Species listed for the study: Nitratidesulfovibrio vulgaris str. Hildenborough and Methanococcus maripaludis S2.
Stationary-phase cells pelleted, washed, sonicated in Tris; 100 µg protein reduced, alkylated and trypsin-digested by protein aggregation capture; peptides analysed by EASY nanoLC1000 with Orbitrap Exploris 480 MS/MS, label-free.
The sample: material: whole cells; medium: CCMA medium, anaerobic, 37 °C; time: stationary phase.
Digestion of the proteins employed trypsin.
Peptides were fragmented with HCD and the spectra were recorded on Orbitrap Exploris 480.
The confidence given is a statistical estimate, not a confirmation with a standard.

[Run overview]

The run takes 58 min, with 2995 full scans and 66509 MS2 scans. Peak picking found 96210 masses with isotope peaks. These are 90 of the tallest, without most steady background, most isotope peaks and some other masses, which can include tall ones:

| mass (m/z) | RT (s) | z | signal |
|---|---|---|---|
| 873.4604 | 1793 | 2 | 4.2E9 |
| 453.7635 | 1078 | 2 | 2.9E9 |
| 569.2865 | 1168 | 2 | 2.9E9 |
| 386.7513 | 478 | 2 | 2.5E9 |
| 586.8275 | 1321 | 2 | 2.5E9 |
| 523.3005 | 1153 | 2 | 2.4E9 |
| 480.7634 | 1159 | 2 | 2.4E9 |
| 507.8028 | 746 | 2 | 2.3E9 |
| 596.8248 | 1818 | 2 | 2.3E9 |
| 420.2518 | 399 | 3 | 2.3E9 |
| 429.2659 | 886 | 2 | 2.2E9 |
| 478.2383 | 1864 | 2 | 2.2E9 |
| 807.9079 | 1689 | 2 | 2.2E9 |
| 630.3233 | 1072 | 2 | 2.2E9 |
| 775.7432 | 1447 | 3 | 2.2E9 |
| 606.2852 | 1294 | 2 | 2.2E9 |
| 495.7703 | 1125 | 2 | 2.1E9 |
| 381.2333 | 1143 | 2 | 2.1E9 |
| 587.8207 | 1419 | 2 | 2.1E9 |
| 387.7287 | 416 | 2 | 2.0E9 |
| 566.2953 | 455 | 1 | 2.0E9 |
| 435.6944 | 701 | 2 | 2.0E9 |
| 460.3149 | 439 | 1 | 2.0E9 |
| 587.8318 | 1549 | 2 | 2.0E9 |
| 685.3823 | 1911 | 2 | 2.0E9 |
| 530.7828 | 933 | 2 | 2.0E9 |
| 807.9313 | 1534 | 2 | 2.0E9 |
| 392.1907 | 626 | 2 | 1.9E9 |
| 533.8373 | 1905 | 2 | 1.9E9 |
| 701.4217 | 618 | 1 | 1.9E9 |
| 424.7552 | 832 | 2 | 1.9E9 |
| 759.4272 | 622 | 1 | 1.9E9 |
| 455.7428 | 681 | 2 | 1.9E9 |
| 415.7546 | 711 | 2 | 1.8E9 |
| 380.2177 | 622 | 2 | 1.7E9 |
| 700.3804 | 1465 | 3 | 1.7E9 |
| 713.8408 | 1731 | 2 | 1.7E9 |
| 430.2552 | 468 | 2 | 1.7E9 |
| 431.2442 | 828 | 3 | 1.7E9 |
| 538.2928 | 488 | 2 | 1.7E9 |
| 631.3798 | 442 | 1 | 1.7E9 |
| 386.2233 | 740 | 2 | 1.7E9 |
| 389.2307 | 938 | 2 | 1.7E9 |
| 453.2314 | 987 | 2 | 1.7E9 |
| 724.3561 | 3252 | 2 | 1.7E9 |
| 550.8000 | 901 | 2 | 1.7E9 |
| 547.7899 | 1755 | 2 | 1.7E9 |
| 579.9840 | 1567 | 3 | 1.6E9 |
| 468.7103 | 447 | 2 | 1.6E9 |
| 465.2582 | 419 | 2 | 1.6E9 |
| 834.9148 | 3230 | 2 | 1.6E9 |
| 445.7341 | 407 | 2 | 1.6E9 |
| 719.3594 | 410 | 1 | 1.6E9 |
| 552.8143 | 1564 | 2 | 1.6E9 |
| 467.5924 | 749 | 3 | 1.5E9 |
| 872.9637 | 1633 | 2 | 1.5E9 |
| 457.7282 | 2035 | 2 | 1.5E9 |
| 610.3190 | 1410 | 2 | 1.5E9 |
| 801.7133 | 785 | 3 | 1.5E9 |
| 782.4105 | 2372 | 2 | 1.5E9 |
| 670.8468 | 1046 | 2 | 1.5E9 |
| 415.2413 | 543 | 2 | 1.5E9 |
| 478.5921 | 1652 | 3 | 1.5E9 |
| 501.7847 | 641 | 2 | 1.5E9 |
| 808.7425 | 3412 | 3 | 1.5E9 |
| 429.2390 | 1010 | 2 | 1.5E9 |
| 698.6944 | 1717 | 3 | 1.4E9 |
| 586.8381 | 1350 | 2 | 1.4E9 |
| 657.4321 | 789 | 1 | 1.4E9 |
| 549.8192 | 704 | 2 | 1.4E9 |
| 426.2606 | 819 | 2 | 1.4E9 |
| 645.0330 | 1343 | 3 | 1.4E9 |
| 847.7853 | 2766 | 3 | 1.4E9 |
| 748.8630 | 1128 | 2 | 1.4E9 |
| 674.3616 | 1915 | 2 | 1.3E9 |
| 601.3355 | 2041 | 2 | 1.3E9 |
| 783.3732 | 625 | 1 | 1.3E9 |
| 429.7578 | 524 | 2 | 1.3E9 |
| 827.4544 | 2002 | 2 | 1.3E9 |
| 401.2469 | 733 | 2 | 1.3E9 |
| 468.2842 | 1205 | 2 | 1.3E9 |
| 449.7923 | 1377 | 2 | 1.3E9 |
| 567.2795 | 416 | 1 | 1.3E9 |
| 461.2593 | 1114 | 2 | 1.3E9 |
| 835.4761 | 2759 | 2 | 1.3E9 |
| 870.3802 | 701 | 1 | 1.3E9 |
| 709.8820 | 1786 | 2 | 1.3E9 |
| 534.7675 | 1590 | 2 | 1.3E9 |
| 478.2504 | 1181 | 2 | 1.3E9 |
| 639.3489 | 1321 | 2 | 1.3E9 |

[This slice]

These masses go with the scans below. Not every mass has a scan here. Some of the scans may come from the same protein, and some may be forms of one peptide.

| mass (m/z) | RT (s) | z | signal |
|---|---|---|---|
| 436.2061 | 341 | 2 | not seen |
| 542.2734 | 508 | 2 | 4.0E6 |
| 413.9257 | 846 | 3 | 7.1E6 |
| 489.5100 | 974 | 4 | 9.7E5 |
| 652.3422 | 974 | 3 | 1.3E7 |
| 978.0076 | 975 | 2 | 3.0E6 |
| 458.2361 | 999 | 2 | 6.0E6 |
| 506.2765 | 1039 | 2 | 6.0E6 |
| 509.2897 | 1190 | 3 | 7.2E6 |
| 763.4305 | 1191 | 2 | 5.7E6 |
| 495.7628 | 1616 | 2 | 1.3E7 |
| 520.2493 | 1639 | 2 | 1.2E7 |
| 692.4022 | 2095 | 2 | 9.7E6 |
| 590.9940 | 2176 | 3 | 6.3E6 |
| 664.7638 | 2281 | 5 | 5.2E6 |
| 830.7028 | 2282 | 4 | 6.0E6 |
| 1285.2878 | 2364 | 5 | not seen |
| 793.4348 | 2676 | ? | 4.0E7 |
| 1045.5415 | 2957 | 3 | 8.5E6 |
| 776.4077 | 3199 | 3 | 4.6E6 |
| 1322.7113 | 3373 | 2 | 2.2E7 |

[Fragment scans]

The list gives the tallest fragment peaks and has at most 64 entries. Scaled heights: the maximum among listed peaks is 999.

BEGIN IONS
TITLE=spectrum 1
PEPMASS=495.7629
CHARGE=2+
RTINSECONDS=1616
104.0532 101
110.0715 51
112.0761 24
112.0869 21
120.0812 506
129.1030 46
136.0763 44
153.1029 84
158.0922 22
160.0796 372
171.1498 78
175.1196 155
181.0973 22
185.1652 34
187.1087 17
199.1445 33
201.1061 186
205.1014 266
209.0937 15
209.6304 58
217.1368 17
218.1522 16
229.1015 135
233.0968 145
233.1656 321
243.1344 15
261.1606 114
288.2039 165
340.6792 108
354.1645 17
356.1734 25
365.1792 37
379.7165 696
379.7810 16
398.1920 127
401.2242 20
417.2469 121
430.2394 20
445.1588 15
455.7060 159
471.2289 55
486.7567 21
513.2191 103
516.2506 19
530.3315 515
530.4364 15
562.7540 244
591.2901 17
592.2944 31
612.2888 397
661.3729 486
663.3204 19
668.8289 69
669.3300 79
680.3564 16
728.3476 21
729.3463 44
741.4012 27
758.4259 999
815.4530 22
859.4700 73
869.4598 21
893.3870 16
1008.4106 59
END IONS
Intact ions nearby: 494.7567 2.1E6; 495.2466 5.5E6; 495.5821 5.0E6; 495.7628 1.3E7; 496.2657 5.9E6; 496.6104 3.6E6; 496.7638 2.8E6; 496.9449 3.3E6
Hits:
#1 MTPMIEIR (99%)
Labelled peaks: 758.4259 = y6, 379.7165 = y6 2+, 530.3315 = y4, 661.3729 = y5, 205.1014 = a2, 201.1061 = internal PM-CO, 288.2039 = y2, 175.1196 = y1, 233.0968 = b2, 229.1015 = internal PM, 417.2469 = y3, 104.0532 = immonium M, 859.4700 = y7, 471.2289 = internal PMIE, 741.4012 = y6-NH3, 158.0922 = y1-NH3, 486.7567 = prec-H2O 2+, 112.0869 = immonium R-NH3, 430.2394 = y7 2+, 243.1344 = internal IE

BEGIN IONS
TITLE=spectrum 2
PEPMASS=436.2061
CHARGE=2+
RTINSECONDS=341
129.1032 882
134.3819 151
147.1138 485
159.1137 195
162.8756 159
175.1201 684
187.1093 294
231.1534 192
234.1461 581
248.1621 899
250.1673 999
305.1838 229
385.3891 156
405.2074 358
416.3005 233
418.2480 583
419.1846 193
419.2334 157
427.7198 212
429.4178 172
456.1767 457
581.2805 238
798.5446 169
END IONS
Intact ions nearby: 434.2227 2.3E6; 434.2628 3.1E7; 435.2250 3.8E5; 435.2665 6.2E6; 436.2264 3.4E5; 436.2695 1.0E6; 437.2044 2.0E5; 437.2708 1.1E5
Hits: no peptide assigned

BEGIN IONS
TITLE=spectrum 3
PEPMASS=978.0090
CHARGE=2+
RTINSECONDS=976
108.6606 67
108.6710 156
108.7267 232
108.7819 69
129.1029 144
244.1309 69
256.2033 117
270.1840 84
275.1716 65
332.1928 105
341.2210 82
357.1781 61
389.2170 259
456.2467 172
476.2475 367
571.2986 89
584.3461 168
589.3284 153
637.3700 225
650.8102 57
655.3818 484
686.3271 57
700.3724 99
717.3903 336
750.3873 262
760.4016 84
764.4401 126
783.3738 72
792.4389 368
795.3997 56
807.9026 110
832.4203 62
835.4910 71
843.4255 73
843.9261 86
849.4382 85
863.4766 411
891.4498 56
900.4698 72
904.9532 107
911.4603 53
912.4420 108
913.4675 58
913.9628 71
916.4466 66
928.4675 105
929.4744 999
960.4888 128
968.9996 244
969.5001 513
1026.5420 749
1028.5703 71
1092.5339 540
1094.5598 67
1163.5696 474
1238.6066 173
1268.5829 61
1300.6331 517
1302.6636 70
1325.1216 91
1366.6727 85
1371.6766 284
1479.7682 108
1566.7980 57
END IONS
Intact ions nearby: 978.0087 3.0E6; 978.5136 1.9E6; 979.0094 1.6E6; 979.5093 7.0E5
Hits:
#1 VGLADKAHAYPDQLSGGQK (99%)
Labelled peaks: 929.4744 = y9, 1026.5420 = b10, 1092.5339 = y10, 1300.6331 = y12, 969.5001 = prec-NH3 2+, 655.3818 = b7, 1163.5696 = y11, 863.4766 = b9, 792.4389 = b8, 476.2475 = y5, 717.3903 = y7, 1371.6766 = y13, 750.3873 = y14 2+, 389.2170 = y4, 968.9996 = prec-H2O 2+, 637.3700 = b7-H2O, 1238.6066 = b12, 456.2467 = b5, 584.3461 = b6, 589.3284 = y6, 129.1029 = a2, 764.4401 = a8, 807.9026 = y15 2+, 912.4420 = y9-NH3, 1479.7682 = b14, 904.9532 = b18 2+, 332.1928 = y3, 928.4675 = y18 2+, 700.3724 = y7-NH3, 843.9261 = y16 2+ M+1, 1366.6727 = b13, 270.1840 = b3, 341.2210 = b4, 843.4255 = y16 2+, 244.1309 = internal DK, 275.1716 = y2, 832.4203 = y8, 357.1781 = internal DQL, 686.3271 = y13 2+, 650.8102 = y12 2+, 1566.7980 = b15, 891.4498 = y17-NH3 2+, 911.4603 = y9-H2O

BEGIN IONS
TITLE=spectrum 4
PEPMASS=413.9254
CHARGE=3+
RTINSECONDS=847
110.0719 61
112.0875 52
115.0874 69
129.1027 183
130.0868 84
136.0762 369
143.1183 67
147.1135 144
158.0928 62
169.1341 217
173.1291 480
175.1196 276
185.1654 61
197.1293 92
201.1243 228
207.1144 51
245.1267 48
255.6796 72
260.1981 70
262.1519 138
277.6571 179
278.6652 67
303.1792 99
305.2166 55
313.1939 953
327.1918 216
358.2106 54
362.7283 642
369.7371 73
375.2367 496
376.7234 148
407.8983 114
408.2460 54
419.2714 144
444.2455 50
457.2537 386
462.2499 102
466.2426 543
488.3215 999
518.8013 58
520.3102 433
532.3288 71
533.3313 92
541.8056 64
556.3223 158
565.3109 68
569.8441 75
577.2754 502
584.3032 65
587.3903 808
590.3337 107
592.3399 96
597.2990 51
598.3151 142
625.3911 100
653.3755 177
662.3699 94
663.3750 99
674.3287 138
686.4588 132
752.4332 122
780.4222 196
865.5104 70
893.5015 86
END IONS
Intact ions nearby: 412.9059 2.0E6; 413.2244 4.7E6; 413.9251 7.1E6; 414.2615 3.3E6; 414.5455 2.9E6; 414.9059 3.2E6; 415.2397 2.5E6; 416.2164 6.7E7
Hits:
#1 DRGKPVVLLSR (99%)
Labelled peaks: 488.3215 = y4, 587.3903 = y5, 375.2367 = y3, 457.2537 = b4, 175.1196 = y1, 327.1918 = b6 2+, 277.6571 = b5 2+, 653.3755 = b6, 376.7234 = b7 2+, 262.1519 = y2, 686.4588 = y6, 533.3313 = b10 2+, 158.0928 = y1-NH3, 358.2106 = y3-NH3, 408.2460 = prec-NH3 3+, 112.0875 = immonium R-NH3, 245.1267 = y2-NH3

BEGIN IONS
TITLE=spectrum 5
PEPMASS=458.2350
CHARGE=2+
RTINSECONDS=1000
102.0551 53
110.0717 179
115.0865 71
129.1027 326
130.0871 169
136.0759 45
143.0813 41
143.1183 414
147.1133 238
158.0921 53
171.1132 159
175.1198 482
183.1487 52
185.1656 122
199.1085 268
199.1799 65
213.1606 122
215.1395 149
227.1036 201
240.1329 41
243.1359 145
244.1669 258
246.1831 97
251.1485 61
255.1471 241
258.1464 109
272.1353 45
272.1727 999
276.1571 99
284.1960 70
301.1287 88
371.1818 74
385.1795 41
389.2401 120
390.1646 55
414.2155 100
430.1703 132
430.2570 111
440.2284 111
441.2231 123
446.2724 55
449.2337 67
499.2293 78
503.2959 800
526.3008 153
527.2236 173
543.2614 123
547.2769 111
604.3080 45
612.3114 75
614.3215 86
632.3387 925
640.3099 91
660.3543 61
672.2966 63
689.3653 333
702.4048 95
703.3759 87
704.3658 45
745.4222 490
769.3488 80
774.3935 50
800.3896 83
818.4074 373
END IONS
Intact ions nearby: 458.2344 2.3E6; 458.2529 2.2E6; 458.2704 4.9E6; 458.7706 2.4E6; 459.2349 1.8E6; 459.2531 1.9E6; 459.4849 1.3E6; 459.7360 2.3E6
Hits:
#1 PETGELNR (25%)
#2 TIFSEYR (10%)
The fragments do not clearly separate these candidates.
Labelled peaks (top candidate): 175.1198 = y1, 818.4074 = y7, 689.3653 = y6, 199.1085 = a2, 227.1036 = b2, 800.3896 = y7-H2O, 449.2337 = prec-H2O 2+, 102.0551 = immonium E, 158.0921 = y1-NH3, 272.1353 = y2-NH3, 385.1795 = b4
Likely interfering peptide: GIIEGATVR, 2+, precursor 458.27. Ions: 171.1132 = b2, 446.2724 = y4, 503.2959 = y5, 632.3387 = y6, 745.4222 = y7

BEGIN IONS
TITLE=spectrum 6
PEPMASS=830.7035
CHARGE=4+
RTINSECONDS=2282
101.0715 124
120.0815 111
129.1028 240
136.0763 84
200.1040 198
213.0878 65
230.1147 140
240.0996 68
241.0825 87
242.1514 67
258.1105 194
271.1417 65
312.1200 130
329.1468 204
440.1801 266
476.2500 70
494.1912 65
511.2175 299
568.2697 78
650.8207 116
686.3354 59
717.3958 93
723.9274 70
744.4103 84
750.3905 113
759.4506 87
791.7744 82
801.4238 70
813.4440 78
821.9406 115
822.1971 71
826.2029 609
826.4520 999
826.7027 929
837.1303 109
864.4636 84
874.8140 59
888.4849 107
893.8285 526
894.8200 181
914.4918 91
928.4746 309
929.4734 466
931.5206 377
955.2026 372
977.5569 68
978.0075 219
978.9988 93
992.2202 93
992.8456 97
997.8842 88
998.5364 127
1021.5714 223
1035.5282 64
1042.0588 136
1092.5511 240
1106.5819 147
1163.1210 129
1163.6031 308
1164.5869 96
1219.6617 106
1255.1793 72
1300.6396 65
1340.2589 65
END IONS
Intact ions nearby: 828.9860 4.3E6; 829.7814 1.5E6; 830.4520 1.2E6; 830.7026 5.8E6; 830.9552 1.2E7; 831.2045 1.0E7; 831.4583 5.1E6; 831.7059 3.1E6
Compared with scan 3, the neutral mass is about 1364.78 Da heavier. Recurring here: that scan's y7, y9, y10, y12, y12 2+, y13 2+, y14 2+ and y18 2+.
Hits:
#1 QEAQALGLALLEKVGLADKAHAYPDQLSGGQK (99%)
Labelled peaks: 826.4520 = prec-NH3 4+, 826.7027 = prec-NH3 4+ M+1, 826.2029 = prec-H2O 4+, 893.8285 = y26 3+, 929.4734 = y9, 931.5206 = y27 3+, 955.2026 = y28 3+, 928.4746 = y18 2+, 511.2175 = b5-NH3, 440.1801 = b4-NH3, 129.1028 = y1-H2O, 1092.5511 = y10, 1021.5714 = y30 3+, 978.0075 = y19 2+, 329.1468 = b3, 200.1040 = internal AQ, 258.1105 = b2, 1106.5819 = y21 2+, 230.1147 = a2, 1042.0588 = y20 2+, 312.1200 = b3-NH3, 1163.1210 = y22 2+, 101.0715 = a1, 650.8207 = y12 2+, 750.3905 = y14 2+, 837.1303 = y24 3+, 1219.6617 = y23 2+, 717.3958 = y7, 997.8842 = y29 3+, 241.0825 = b2-NH3, 864.4636 = b9-H2O, 136.0763 = immonium Y, 813.4440 = y23 3+, 1255.1793 = y24 2+, 723.9274 = b14-H2O 2+, 476.2500 = y5, 977.5569 = b10-H2O, 240.0996 = b2-H2O, 242.1514 = internal QL, 271.1417 = internal AQA, 213.0878 = internal PD, 1300.6396 = y12, 686.3354 = y13 2+, 874.8140 = y25 3+

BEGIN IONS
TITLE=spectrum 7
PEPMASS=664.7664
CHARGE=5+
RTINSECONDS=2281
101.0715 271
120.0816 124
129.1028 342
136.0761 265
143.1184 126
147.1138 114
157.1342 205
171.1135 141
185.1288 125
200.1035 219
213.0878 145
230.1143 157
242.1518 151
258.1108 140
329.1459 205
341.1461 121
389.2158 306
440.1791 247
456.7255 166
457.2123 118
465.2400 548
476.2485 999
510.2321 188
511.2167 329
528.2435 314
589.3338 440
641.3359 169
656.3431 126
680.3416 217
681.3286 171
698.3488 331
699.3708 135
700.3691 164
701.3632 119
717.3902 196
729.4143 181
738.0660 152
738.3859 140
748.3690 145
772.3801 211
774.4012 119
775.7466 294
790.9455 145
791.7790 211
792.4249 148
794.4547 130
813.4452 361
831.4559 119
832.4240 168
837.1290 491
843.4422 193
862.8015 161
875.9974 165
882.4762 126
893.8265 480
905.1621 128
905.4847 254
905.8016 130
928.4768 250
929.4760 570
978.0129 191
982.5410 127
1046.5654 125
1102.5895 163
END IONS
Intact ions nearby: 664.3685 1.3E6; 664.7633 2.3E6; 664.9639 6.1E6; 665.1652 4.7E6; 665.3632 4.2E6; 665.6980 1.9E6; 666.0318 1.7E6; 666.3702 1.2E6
The same neutral mass as scan 6, at another charge and at about the same time. Shared peaks include scan 6's y5, y7, y9, y18 2+, y19 2+, y23 3+, y24 3+ and y26 3+.
Hits:
#1 QEAQALGLALLEKVGLADKAHAYPDQLSGGQK (99%)
Labelled peaks: 476.2485 = y5, 929.4760 = y9, 465.2400 = y9 2+, 837.1290 = y24 3+, 893.8265 = y26 3+, 589.3338 = y6, 813.4452 = y23 3+, 129.1028 = y1-H2O, 698.3488 = b7, 511.2167 = b5-NH3, 528.2435 = b5, 389.2158 = y4, 775.7466 = y22 3+, 101.0715 = a1, 136.0761 = immonium Y, 928.4768 = y18 2+, 440.1791 = b4-NH3, 200.1035 = internal AQ, 680.3416 = b7-H2O, 329.1459 = b3, 157.1342 = internal AL-CO, 717.3902 = y7, 978.0129 = y19 2+, 510.2321 = b5-H2O, 681.3286 = b7-NH3, 641.3359 = b6, 832.4240 = y8, 456.7255 = y9-NH3 2+, 700.3691 = y7-NH3, 230.1143 = a2, 738.0660 = y21 3+, 242.1518 = internal QL, 213.0878 = internal PD, 171.1135 = internal LG, 258.1108 = b2, 699.3708 = y7-H2O, 143.1184 = internal LG-CO, 882.4762 = b9, 185.1288 = internal AL, 341.1461 = internal PDQ, 457.2123 = b4, 147.1138 = y1

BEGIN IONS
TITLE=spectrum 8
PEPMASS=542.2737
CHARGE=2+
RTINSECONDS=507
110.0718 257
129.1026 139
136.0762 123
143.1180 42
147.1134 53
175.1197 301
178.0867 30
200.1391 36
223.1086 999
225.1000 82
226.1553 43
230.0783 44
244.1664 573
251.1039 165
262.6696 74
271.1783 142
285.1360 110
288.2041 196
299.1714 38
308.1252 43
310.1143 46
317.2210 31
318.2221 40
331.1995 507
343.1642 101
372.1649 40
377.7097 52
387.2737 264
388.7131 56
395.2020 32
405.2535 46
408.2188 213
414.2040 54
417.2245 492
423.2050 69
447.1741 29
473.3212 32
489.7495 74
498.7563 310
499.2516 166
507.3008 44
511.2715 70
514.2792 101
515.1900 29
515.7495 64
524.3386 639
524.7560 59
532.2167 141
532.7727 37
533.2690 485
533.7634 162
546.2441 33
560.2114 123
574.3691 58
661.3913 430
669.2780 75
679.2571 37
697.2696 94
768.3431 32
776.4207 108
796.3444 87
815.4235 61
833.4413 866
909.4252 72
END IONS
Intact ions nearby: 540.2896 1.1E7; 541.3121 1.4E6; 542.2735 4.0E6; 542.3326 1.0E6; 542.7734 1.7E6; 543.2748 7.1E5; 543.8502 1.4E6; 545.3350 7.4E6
Hits:
#1 SYGDHHVLR (99%)
Labelled peaks: 223.1086 = a2, 833.4413 = y7, 331.1995 = y5 2+, 417.2245 = y7 2+, 533.2690 = prec-H2O 2+, 661.3913 = y5, 498.7563 = y8 2+, 175.1197 = y1, 387.2737 = y3, 110.0718 = immonium H, 408.2188 = y7-H2O 2+, 288.2041 = y2, 251.1039 = b2, 533.7634 = prec-NH3 2+, 271.1783 = y2-NH3, 532.2167 = a5, 136.0762 = immonium Y, 560.2114 = b5, 776.4207 = y6, 697.2696 = b6, 796.3444 = b7, 669.2780 = a6, 262.6696 = y4 2+, 489.7495 = y8-H2O 2+, 909.4252 = b8, 815.4235 = y7-H2O, 388.7131 = y6 2+, 310.1143 = internal GDH, 507.3008 = y4-NH3, 308.1252 = b3, 679.2571 = b6-H2O, 768.3431 = a7, 447.1741 = internal GDHH

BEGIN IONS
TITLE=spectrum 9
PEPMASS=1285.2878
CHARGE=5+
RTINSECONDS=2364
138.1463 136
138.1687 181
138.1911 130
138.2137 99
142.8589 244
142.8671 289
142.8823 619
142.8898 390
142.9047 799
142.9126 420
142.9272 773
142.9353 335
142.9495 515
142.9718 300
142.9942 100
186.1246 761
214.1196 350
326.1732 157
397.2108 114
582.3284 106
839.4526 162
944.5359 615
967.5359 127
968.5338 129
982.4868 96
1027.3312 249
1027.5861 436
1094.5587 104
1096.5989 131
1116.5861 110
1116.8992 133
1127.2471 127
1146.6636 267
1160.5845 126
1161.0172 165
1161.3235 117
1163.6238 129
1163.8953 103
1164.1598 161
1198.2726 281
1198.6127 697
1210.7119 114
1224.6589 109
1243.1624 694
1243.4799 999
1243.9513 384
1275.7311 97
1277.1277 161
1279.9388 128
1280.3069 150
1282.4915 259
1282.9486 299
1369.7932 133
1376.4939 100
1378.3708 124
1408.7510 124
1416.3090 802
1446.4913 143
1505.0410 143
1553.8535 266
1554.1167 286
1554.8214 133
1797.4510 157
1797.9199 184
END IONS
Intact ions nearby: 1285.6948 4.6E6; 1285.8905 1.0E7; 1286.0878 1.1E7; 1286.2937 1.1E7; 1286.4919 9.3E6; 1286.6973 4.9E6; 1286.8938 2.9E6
Hits: no confident match

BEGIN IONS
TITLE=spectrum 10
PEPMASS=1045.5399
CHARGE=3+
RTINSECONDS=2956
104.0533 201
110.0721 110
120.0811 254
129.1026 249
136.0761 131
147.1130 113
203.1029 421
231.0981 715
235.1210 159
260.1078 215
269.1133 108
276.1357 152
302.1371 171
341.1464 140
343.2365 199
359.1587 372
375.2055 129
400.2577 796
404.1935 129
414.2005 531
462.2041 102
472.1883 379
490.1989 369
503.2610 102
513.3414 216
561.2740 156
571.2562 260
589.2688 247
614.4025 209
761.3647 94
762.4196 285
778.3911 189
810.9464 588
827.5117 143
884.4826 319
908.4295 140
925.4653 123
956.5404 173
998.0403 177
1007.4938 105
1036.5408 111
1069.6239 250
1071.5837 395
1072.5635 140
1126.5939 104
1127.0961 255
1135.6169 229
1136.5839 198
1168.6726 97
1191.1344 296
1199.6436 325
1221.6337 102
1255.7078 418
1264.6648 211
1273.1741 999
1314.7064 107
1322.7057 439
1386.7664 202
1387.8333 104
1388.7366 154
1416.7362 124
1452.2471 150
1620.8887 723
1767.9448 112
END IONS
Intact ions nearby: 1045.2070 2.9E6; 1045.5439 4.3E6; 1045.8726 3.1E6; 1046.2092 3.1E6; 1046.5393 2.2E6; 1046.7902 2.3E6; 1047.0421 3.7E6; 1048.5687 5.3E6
Hits:
#1 TEAGMVFQQFNLFPHMSVLENVTIGPVK isolated at M+1 (99%)
Labelled peaks: 1273.1741 = y22 2+, 400.2577 = y4, 1620.8887 = y15, 231.0981 = b2, 810.9464 = y15 2+, 1322.7057 = y23 2+, 203.1029 = a2, 1071.5837 = y19 2+, 472.1883 = b5-H2O, 359.1587 = b4, 490.1989 = b5, 1199.6436 = y21 2+, 884.4826 = y16 2+, 1191.1344 = y21-NH3 2+, 762.4196 = y14 2+, 571.2562 = b6-H2O, 1127.0961 = y20-NH3 2+, 120.0811 = immonium F, 1069.6239 = y10, 129.1026 = y1-H2O, 589.2688 = b6, 1135.6169 = y20 2+, 513.3414 = y5, 260.1078 = internal AGM, 1264.6648 = y22-NH3 2+, 1386.7664 = y13, 104.0533 = immonium M, 343.2365 = y3, 998.0403 = y18 2+, 956.5404 = y9, 302.1371 = b3, 235.1210 = internal PH, 561.2740 = a6, 276.1357 = internal FQ, 1452.2471 = y26 2+, 827.5117 = y8, 341.1464 = b4-H2O, 375.2055 = internal VFQ, 404.1935 = internal FQQ, 1416.7362 = y25 2+, 147.1130 = y1, 1767.9448 = y16, 110.0721 = immonium H, 1126.5939 = y20-H2O 2+, 462.2041 = a5, 503.2610 = internal VFQQ

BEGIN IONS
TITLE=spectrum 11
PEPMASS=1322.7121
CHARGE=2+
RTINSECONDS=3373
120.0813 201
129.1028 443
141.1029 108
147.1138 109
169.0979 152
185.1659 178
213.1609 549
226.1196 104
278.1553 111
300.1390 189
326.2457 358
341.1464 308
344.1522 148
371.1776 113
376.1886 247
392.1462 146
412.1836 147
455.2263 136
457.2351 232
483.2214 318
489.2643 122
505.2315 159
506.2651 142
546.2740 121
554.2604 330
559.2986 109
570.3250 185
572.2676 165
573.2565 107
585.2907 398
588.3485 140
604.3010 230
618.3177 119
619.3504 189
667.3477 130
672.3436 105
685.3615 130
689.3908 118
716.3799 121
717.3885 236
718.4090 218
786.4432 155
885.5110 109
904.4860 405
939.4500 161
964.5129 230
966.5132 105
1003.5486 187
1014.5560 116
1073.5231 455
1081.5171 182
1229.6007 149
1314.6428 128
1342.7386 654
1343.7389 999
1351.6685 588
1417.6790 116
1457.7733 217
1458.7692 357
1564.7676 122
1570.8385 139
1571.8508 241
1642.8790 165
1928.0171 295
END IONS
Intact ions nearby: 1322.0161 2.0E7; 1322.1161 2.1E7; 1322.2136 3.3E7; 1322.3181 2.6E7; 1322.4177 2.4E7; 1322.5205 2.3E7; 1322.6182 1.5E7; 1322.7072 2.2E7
Hits:
#1 VLLFDEPTSALDPELVGEVLEVMK isolated at M+1 (99%)
Labelled peaks: 1343.7389 = y12 M+1, 1342.7386 = y12, 213.1609 = b2, 129.1028 = y1-H2O, 904.4860 = y8, 585.2907 = internal PTSALD, 326.2457 = b3, 1458.7692 = y13 M+1, 376.1886 = internal LFD, 1571.8508 = y14 M+1, 717.3885 = b6, 718.4090 = y6, 1457.7733 = y13, 120.0813 = immonium F, 619.3504 = y5, 1003.5486 = y9, 570.3250 = b5-H2O, 185.1659 = a2, 505.2315 = internal LFDE, 392.1462 = internal FDE, 506.2651 = y4, 588.3485 = b5, 1570.8385 = y14, 689.3908 = a6, 278.1553 = y2, 147.1138 = y1

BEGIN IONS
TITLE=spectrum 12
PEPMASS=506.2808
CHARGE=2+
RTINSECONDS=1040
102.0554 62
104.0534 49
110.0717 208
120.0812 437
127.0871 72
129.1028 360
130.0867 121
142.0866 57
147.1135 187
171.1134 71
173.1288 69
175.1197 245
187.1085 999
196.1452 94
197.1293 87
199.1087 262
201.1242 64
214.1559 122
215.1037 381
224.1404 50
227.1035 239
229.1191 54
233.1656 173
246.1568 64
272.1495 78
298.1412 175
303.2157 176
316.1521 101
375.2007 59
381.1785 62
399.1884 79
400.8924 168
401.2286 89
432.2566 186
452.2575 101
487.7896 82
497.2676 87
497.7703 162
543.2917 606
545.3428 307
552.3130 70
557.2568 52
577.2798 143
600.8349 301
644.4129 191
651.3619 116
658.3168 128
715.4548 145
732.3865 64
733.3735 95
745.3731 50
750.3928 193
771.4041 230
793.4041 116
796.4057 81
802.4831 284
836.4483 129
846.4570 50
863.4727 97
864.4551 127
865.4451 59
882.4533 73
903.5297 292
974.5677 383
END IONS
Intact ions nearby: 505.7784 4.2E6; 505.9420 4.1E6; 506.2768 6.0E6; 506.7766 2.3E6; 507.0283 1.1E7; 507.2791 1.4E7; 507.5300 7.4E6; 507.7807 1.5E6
Hits: unidentified
Some peaks fit a peptide that may have been co-isolated: DVTPEATSAVIEKR, 3+, precursor 505.94. Ions: 175.1197 = y1, 215.1037 = b2, 303.2157 = y2, 316.1521 = b3, 432.2566 = y3, 545.3428 = y4, 644.4129 = y5, 802.4831 = y7, 903.5297 = y8, 974.5677 = y9

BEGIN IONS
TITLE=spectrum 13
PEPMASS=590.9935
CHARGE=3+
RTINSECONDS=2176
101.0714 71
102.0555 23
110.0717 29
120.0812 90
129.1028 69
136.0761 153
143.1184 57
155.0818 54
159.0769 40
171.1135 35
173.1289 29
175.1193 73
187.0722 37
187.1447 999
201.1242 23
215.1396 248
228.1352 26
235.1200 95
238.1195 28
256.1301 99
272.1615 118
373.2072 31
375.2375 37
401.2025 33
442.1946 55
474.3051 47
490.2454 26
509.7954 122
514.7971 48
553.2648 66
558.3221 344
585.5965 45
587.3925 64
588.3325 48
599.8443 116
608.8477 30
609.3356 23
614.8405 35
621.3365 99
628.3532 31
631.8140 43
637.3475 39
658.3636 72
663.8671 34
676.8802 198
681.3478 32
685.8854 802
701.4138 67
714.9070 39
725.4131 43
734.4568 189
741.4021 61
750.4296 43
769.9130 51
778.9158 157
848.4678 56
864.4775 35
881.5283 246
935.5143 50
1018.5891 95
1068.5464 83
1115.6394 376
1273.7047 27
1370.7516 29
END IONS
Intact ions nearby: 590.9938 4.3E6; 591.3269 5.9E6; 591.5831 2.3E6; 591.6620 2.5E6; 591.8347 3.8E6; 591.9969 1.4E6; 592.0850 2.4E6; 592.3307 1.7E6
Hits:
#1 TLGEPGTPHFFLVSLR (99%)
Labelled peaks: 187.1447 = a2, 685.8854 = y12 2+, 1115.6394 = y9, 558.3221 = y9 2+, 215.1396 = b2, 881.5283 = y7, 676.8802 = y12-H2O 2+, 734.4568 = y6, 778.9158 = y14 2+, 509.7954 = y8 2+, 272.1615 = b3, 599.8443 = y10-H2O 2+, 256.1301 = internal PGT, 235.1200 = internal PH, 1018.5891 = y8, 120.0812 = immonium F, 175.1193 = y1, 587.3925 = y5, 741.4021 = y13-H2O 2+, 143.1184 = internal LG-CO, 155.0818 = internal PG, 769.9130 = y14-H2O 2+, 474.3051 = y4, 159.0769 = internal GT, 375.2375 = y3, 187.0722 = internal GE, 171.1135 = internal LG, 401.2025 = b4, 373.2072 = a4, 628.3532 = y11-H2O 2+, 608.8477 = y10 2+, 110.0717 = immonium H, 173.1289 = internal SL-CO, 1370.7516 = y12, 238.1195 = internal PGT-H2O, 1273.7047 = y11, 490.2454 = internal PGTPH, 201.1242 = internal SL, 102.0555 = immonium E

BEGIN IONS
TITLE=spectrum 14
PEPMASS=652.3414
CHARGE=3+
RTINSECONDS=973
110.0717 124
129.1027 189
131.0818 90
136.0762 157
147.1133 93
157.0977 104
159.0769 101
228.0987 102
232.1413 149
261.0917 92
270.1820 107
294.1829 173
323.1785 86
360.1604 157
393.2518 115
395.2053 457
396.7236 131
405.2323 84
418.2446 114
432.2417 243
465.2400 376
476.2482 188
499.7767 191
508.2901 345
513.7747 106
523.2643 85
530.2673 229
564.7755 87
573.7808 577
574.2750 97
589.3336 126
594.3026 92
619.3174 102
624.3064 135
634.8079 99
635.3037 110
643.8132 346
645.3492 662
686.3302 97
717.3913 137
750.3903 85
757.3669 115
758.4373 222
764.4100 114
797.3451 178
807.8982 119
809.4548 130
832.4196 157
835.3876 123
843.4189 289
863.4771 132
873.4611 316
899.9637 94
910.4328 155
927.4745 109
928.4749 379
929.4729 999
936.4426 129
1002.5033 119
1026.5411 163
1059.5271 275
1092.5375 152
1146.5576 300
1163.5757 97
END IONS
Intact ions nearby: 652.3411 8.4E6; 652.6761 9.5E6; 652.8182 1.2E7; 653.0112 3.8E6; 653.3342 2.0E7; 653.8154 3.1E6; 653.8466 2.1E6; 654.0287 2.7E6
The same neutral mass as scan 3, at another charge and at about the same time. The peaks in common include that scan's y8, y9, y10, y11, y14 2+, y15 2+, y16 2+ and y18 2+.
Hits:
#1 VGLADKAHAYPDQLSGGQK (99%)
Labelled peaks: 929.4729 = y9, 573.7808 = y11-NH3 2+, 928.4749 = y18 2+, 465.2400 = y9 2+, 1146.5576 = y11-NH3, 843.4189 = y16 2+, 432.2417 = b9 2+, 129.1027 = a2, 476.2482 = y5, 1026.5411 = b10, 136.0762 = immonium Y, 832.4196 = y8, 1092.5375 = y10, 717.3913 = y7, 863.4771 = b9, 396.7236 = b8 2+, 589.3336 = y6, 110.0717 = immonium H, 807.8982 = y15 2+, 270.1820 = b3, 513.7747 = b10 2+, 157.0977 = b2, 619.3174 = y18 3+, 1163.5757 = y11, 899.9637 = y17 2+, 147.1133 = y1, 750.3903 = y14 2+
Likely interfering peptide: GTSGEDIHIYGR, 2+, precursor 652.82. Ions: 159.0769 = b2, 232.1413 = y2, 395.2053 = y3, 508.2901 = y4, 645.3492 = y5, 758.4373 = y6, 797.3451 = b8, 873.4611 = y7, 910.4328 = b9, 1002.5033 = y8, 1059.5271 = y9

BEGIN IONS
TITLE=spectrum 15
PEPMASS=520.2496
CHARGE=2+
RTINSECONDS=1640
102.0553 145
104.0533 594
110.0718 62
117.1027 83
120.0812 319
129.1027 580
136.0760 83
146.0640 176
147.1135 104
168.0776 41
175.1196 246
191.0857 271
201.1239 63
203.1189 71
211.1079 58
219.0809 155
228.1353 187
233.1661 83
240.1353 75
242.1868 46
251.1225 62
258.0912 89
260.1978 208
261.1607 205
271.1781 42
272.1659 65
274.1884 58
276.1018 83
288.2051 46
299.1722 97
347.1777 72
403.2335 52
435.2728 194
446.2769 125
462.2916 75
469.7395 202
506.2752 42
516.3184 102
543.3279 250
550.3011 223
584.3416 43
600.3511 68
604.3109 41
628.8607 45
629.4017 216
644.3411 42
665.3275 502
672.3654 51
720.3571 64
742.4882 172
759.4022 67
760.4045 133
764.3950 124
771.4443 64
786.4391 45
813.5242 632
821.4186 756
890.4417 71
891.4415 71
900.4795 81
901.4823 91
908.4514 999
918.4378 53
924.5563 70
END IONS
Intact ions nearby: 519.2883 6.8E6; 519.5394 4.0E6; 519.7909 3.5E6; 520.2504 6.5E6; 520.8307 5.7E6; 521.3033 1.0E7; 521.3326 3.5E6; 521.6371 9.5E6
Hits:
#1 MSGVDDFIR (99%)
Labelled peaks: 908.4514 = y8, 821.4186 = y7, 104.0533 = immonium M, 665.3275 = y5, 120.0812 = immonium F, 191.0857 = a2, 175.1196 = y1, 550.3011 = y4, 261.1607 = internal FI, 435.2728 = y3, 219.0809 = b2, 764.3950 = y6, 258.0912 = b3-H2O, 233.1661 = internal FI-CO, 276.1018 = b3, 891.4415 = y8-H2O M+1, 890.4417 = y8-H2O, 288.2051 = y2, 271.1781 = y2-NH3
Likely interfering peptide: VTKEDFVGGLKEVEPSALR, 4+, precursor 519.29. Ions: 201.1239 = b2, 446.2769 = y4, 543.3279 = y5, 672.3654 = y6, 720.3571 = b6, 771.4443 = y7, 900.4795 = y8

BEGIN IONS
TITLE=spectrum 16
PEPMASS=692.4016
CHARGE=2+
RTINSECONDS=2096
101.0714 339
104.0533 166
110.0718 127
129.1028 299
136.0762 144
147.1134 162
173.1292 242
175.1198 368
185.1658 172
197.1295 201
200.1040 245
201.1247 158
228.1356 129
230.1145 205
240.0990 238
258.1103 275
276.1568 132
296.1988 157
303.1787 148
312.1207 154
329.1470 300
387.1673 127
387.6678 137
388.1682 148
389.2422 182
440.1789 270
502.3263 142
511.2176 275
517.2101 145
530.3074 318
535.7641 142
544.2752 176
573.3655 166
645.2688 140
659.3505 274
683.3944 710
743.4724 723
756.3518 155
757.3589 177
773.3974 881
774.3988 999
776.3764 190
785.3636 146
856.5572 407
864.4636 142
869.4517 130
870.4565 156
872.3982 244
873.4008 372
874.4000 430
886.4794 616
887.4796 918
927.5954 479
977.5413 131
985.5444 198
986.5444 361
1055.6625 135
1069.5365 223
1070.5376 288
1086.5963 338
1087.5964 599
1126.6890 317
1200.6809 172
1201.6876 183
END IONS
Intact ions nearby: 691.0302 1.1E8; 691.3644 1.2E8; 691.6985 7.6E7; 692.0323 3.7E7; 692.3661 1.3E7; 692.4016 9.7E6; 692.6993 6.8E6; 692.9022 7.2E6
Relative to scan 7, this peptide measures about 1936.01 Da lighter. Shared peaks include that scan's b2, b3 and y1.
Hits:
#1 QEAQALGLALLEK (99%)
Labelled peaks: 743.4724 = y7, 683.3944 = prec-H2O 2+, 927.5954 = y9, 856.5572 = y8, 101.0714 = a1, 1126.6890 = y11, 329.1470 = b3, 129.1028 = y1-H2O, 258.1103 = b2, 511.2176 = b5-NH3, 440.1789 = b4-NH3, 240.0990 = b2-H2O, 230.1145 = a2, 389.2422 = y3, 573.3655 = y5, 147.1134 = y1, 312.1207 = b3-NH3, 864.4636 = b9-H2O, 502.3263 = y4, 1055.6625 = y10, 276.1568 = y2, 977.5413 = b10-H2O
Likely interfering peptide: MGAEQQQVITVLNENLQR, 3+, precursor 691.03. Ions: 175.1198 = y1, 303.1787 = y2, 517.2101 = b5, 530.3074 = y4, 645.2688 = b6, 659.3505 = y5, 773.3974 = y6, 872.3982 = b8, 886.4794 = y7, 985.5444 = y8, 1086.5963 = y9

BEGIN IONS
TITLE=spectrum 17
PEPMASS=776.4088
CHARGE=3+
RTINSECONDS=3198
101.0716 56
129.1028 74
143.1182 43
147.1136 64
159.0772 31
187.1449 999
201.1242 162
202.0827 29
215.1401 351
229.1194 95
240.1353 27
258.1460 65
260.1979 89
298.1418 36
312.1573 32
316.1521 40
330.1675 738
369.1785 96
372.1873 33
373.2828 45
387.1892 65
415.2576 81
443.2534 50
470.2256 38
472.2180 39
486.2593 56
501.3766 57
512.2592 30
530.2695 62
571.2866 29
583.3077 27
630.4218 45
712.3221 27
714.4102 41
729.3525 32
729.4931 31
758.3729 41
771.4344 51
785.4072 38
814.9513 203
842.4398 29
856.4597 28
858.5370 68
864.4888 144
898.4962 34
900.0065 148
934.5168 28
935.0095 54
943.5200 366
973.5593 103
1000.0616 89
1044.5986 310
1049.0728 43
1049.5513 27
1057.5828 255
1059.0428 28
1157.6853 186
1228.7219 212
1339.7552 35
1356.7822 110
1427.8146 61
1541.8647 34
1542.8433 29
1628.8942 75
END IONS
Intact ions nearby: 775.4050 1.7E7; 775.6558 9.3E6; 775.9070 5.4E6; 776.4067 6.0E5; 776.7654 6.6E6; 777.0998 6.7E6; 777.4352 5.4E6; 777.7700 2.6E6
Hits:
#1 Q[Deamidated]VTDKAELGKLM[Oxidation]NENHELLK (45%)
Labelled peaks: 187.1449 = y3 2+, 330.1675 = b3, 201.1242 = a2, 229.1194 = b2, 260.1979 = y2, 129.1028 = y1-H2O, 387.1892 = b7 2+, 147.1136 = y1, 373.2828 = y3, 316.1521 = internal VTD, 298.1418 = internal VTD-H2O, 312.1573 = b3-H2O, 842.4398 = y14 2+

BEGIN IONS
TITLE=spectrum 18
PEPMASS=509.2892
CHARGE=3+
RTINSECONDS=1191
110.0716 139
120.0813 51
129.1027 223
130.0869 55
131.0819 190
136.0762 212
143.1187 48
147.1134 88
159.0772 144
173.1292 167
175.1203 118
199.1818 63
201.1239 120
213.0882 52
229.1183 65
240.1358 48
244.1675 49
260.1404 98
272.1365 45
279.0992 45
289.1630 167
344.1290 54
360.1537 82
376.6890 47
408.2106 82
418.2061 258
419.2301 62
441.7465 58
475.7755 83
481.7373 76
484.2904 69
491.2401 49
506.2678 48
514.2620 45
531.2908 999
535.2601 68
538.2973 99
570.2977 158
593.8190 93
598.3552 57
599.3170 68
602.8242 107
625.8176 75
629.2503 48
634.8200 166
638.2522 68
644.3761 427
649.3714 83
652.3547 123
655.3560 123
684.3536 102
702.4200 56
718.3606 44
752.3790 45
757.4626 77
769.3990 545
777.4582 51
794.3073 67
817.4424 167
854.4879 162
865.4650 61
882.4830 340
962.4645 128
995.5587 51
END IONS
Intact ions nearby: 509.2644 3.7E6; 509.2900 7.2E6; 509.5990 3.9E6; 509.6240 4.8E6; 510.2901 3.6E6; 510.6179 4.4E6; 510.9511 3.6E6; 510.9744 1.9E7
Hits:
#1 VRVENGNLIIENR (99%)
Labelled peaks: 531.2908 = y4, 769.3990 = b7, 644.3761 = y5, 882.4830 = b8, 418.2061 = y3, 289.1630 = y2, 854.4879 = a8, 655.3560 = b6, 201.1239 = internal VE-CO, 175.1203 = y1, 757.4626 = y6, 484.2904 = b4, 229.1183 = internal VE, 865.4650 = b8-NH3, 441.7465 = b8 2+, 120.0813 = b2-NH3 2+, 376.6890 = b7-NH3 2+, 752.3790 = b7-NH3, 272.1365 = y2-NH3, 514.2620 = y4-NH3

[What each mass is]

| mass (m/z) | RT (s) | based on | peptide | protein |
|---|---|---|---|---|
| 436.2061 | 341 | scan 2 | unknown | - |
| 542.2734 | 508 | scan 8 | SYGDHHVLR | Glutamine ABC transporter, ATP-binding protein (Q72FV8) |
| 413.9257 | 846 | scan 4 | DRGKPVVLLSR | Thioredoxin domain-containing protein (Q726N0) |
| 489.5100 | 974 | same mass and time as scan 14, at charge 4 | VGLADKAHAYPDQLSGGQK | Glutamine ABC transporter, ATP-binding protein (Q72FV8) |
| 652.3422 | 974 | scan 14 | VGLADKAHAYPDQLSGGQK | Glutamine ABC transporter, ATP-binding protein (Q72FV8) |
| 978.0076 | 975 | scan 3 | VGLADKAHAYPDQLSGGQK | Glutamine ABC transporter, ATP-binding protein (Q72FV8) |
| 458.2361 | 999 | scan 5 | PETGELNR (only a guess) | - |
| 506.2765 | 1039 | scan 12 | unknown | - |
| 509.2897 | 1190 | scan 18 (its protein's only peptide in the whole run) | VRVENGNLIIENR | ehaQ (rests on one peptide) |
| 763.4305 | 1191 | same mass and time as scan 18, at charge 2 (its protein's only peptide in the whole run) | VRVENGNLIIENR | ehaQ (rests on one peptide) |
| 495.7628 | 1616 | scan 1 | MTPMIEIR | Glutamine ABC transporter, ATP-binding protein (Q72FV8) |
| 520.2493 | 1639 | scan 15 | MSGVDDFIR | Thioredoxin domain-containing protein (Q726N0) |
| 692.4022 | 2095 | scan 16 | QEAQALGLALLEK | Glutamine ABC transporter, ATP-binding protein (Q72FV8) |
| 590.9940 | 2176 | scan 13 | TLGEPGTPHFFLVSLR | Thioredoxin domain-containing protein (Q726N0) |
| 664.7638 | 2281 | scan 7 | QEAQALGLALLEKVGLADKAHAYPDQLSGGQK | Glutamine ABC transporter, ATP-binding protein (Q72FV8) |
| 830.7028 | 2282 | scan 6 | QEAQALGLALLEKVGLADKAHAYPDQLSGGQK | Glutamine ABC transporter, ATP-binding protein (Q72FV8) |
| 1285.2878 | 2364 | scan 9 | unknown | - |
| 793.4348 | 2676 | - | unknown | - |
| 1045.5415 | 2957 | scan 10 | TEAGMVFQQFNLFPHMSVLENVTIGPVK isolated at M+1 | Glutamine ABC transporter, ATP-binding protein (Q72FV8) |
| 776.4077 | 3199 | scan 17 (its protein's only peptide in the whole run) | Q[Deamidated]VTDKAELGKLM[Oxidation]NENHELLK (only a guess) | mvk, if the peptide is right (rests on one peptide) |
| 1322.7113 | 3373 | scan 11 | VLLFDEPTSALDPELVGEVLEVMK isolated at M+1 | Glutamine ABC transporter, ATP-binding protein (Q72FV8) |

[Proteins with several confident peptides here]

- Scans 1, 3, 6, 7, 8, 10, 11, 14 and 16: 7 peptides of Glutamine ABC transporter, ATP-binding protein (DVU_0105, Q72FV8, Nitratidesulfovibrio vulgaris). These scans cover residues 1-8, 13-21, 80-107, 114-145 and 160-183 of its 244 residues.
- Scans 4, 13 and 15: 3 peptides of Thioredoxin domain-containing protein (DVU_3076, Q726N0, Nitratidesulfovibrio vulgaris). These scans cover residues 146-172 and 176-184 of its 193 residues.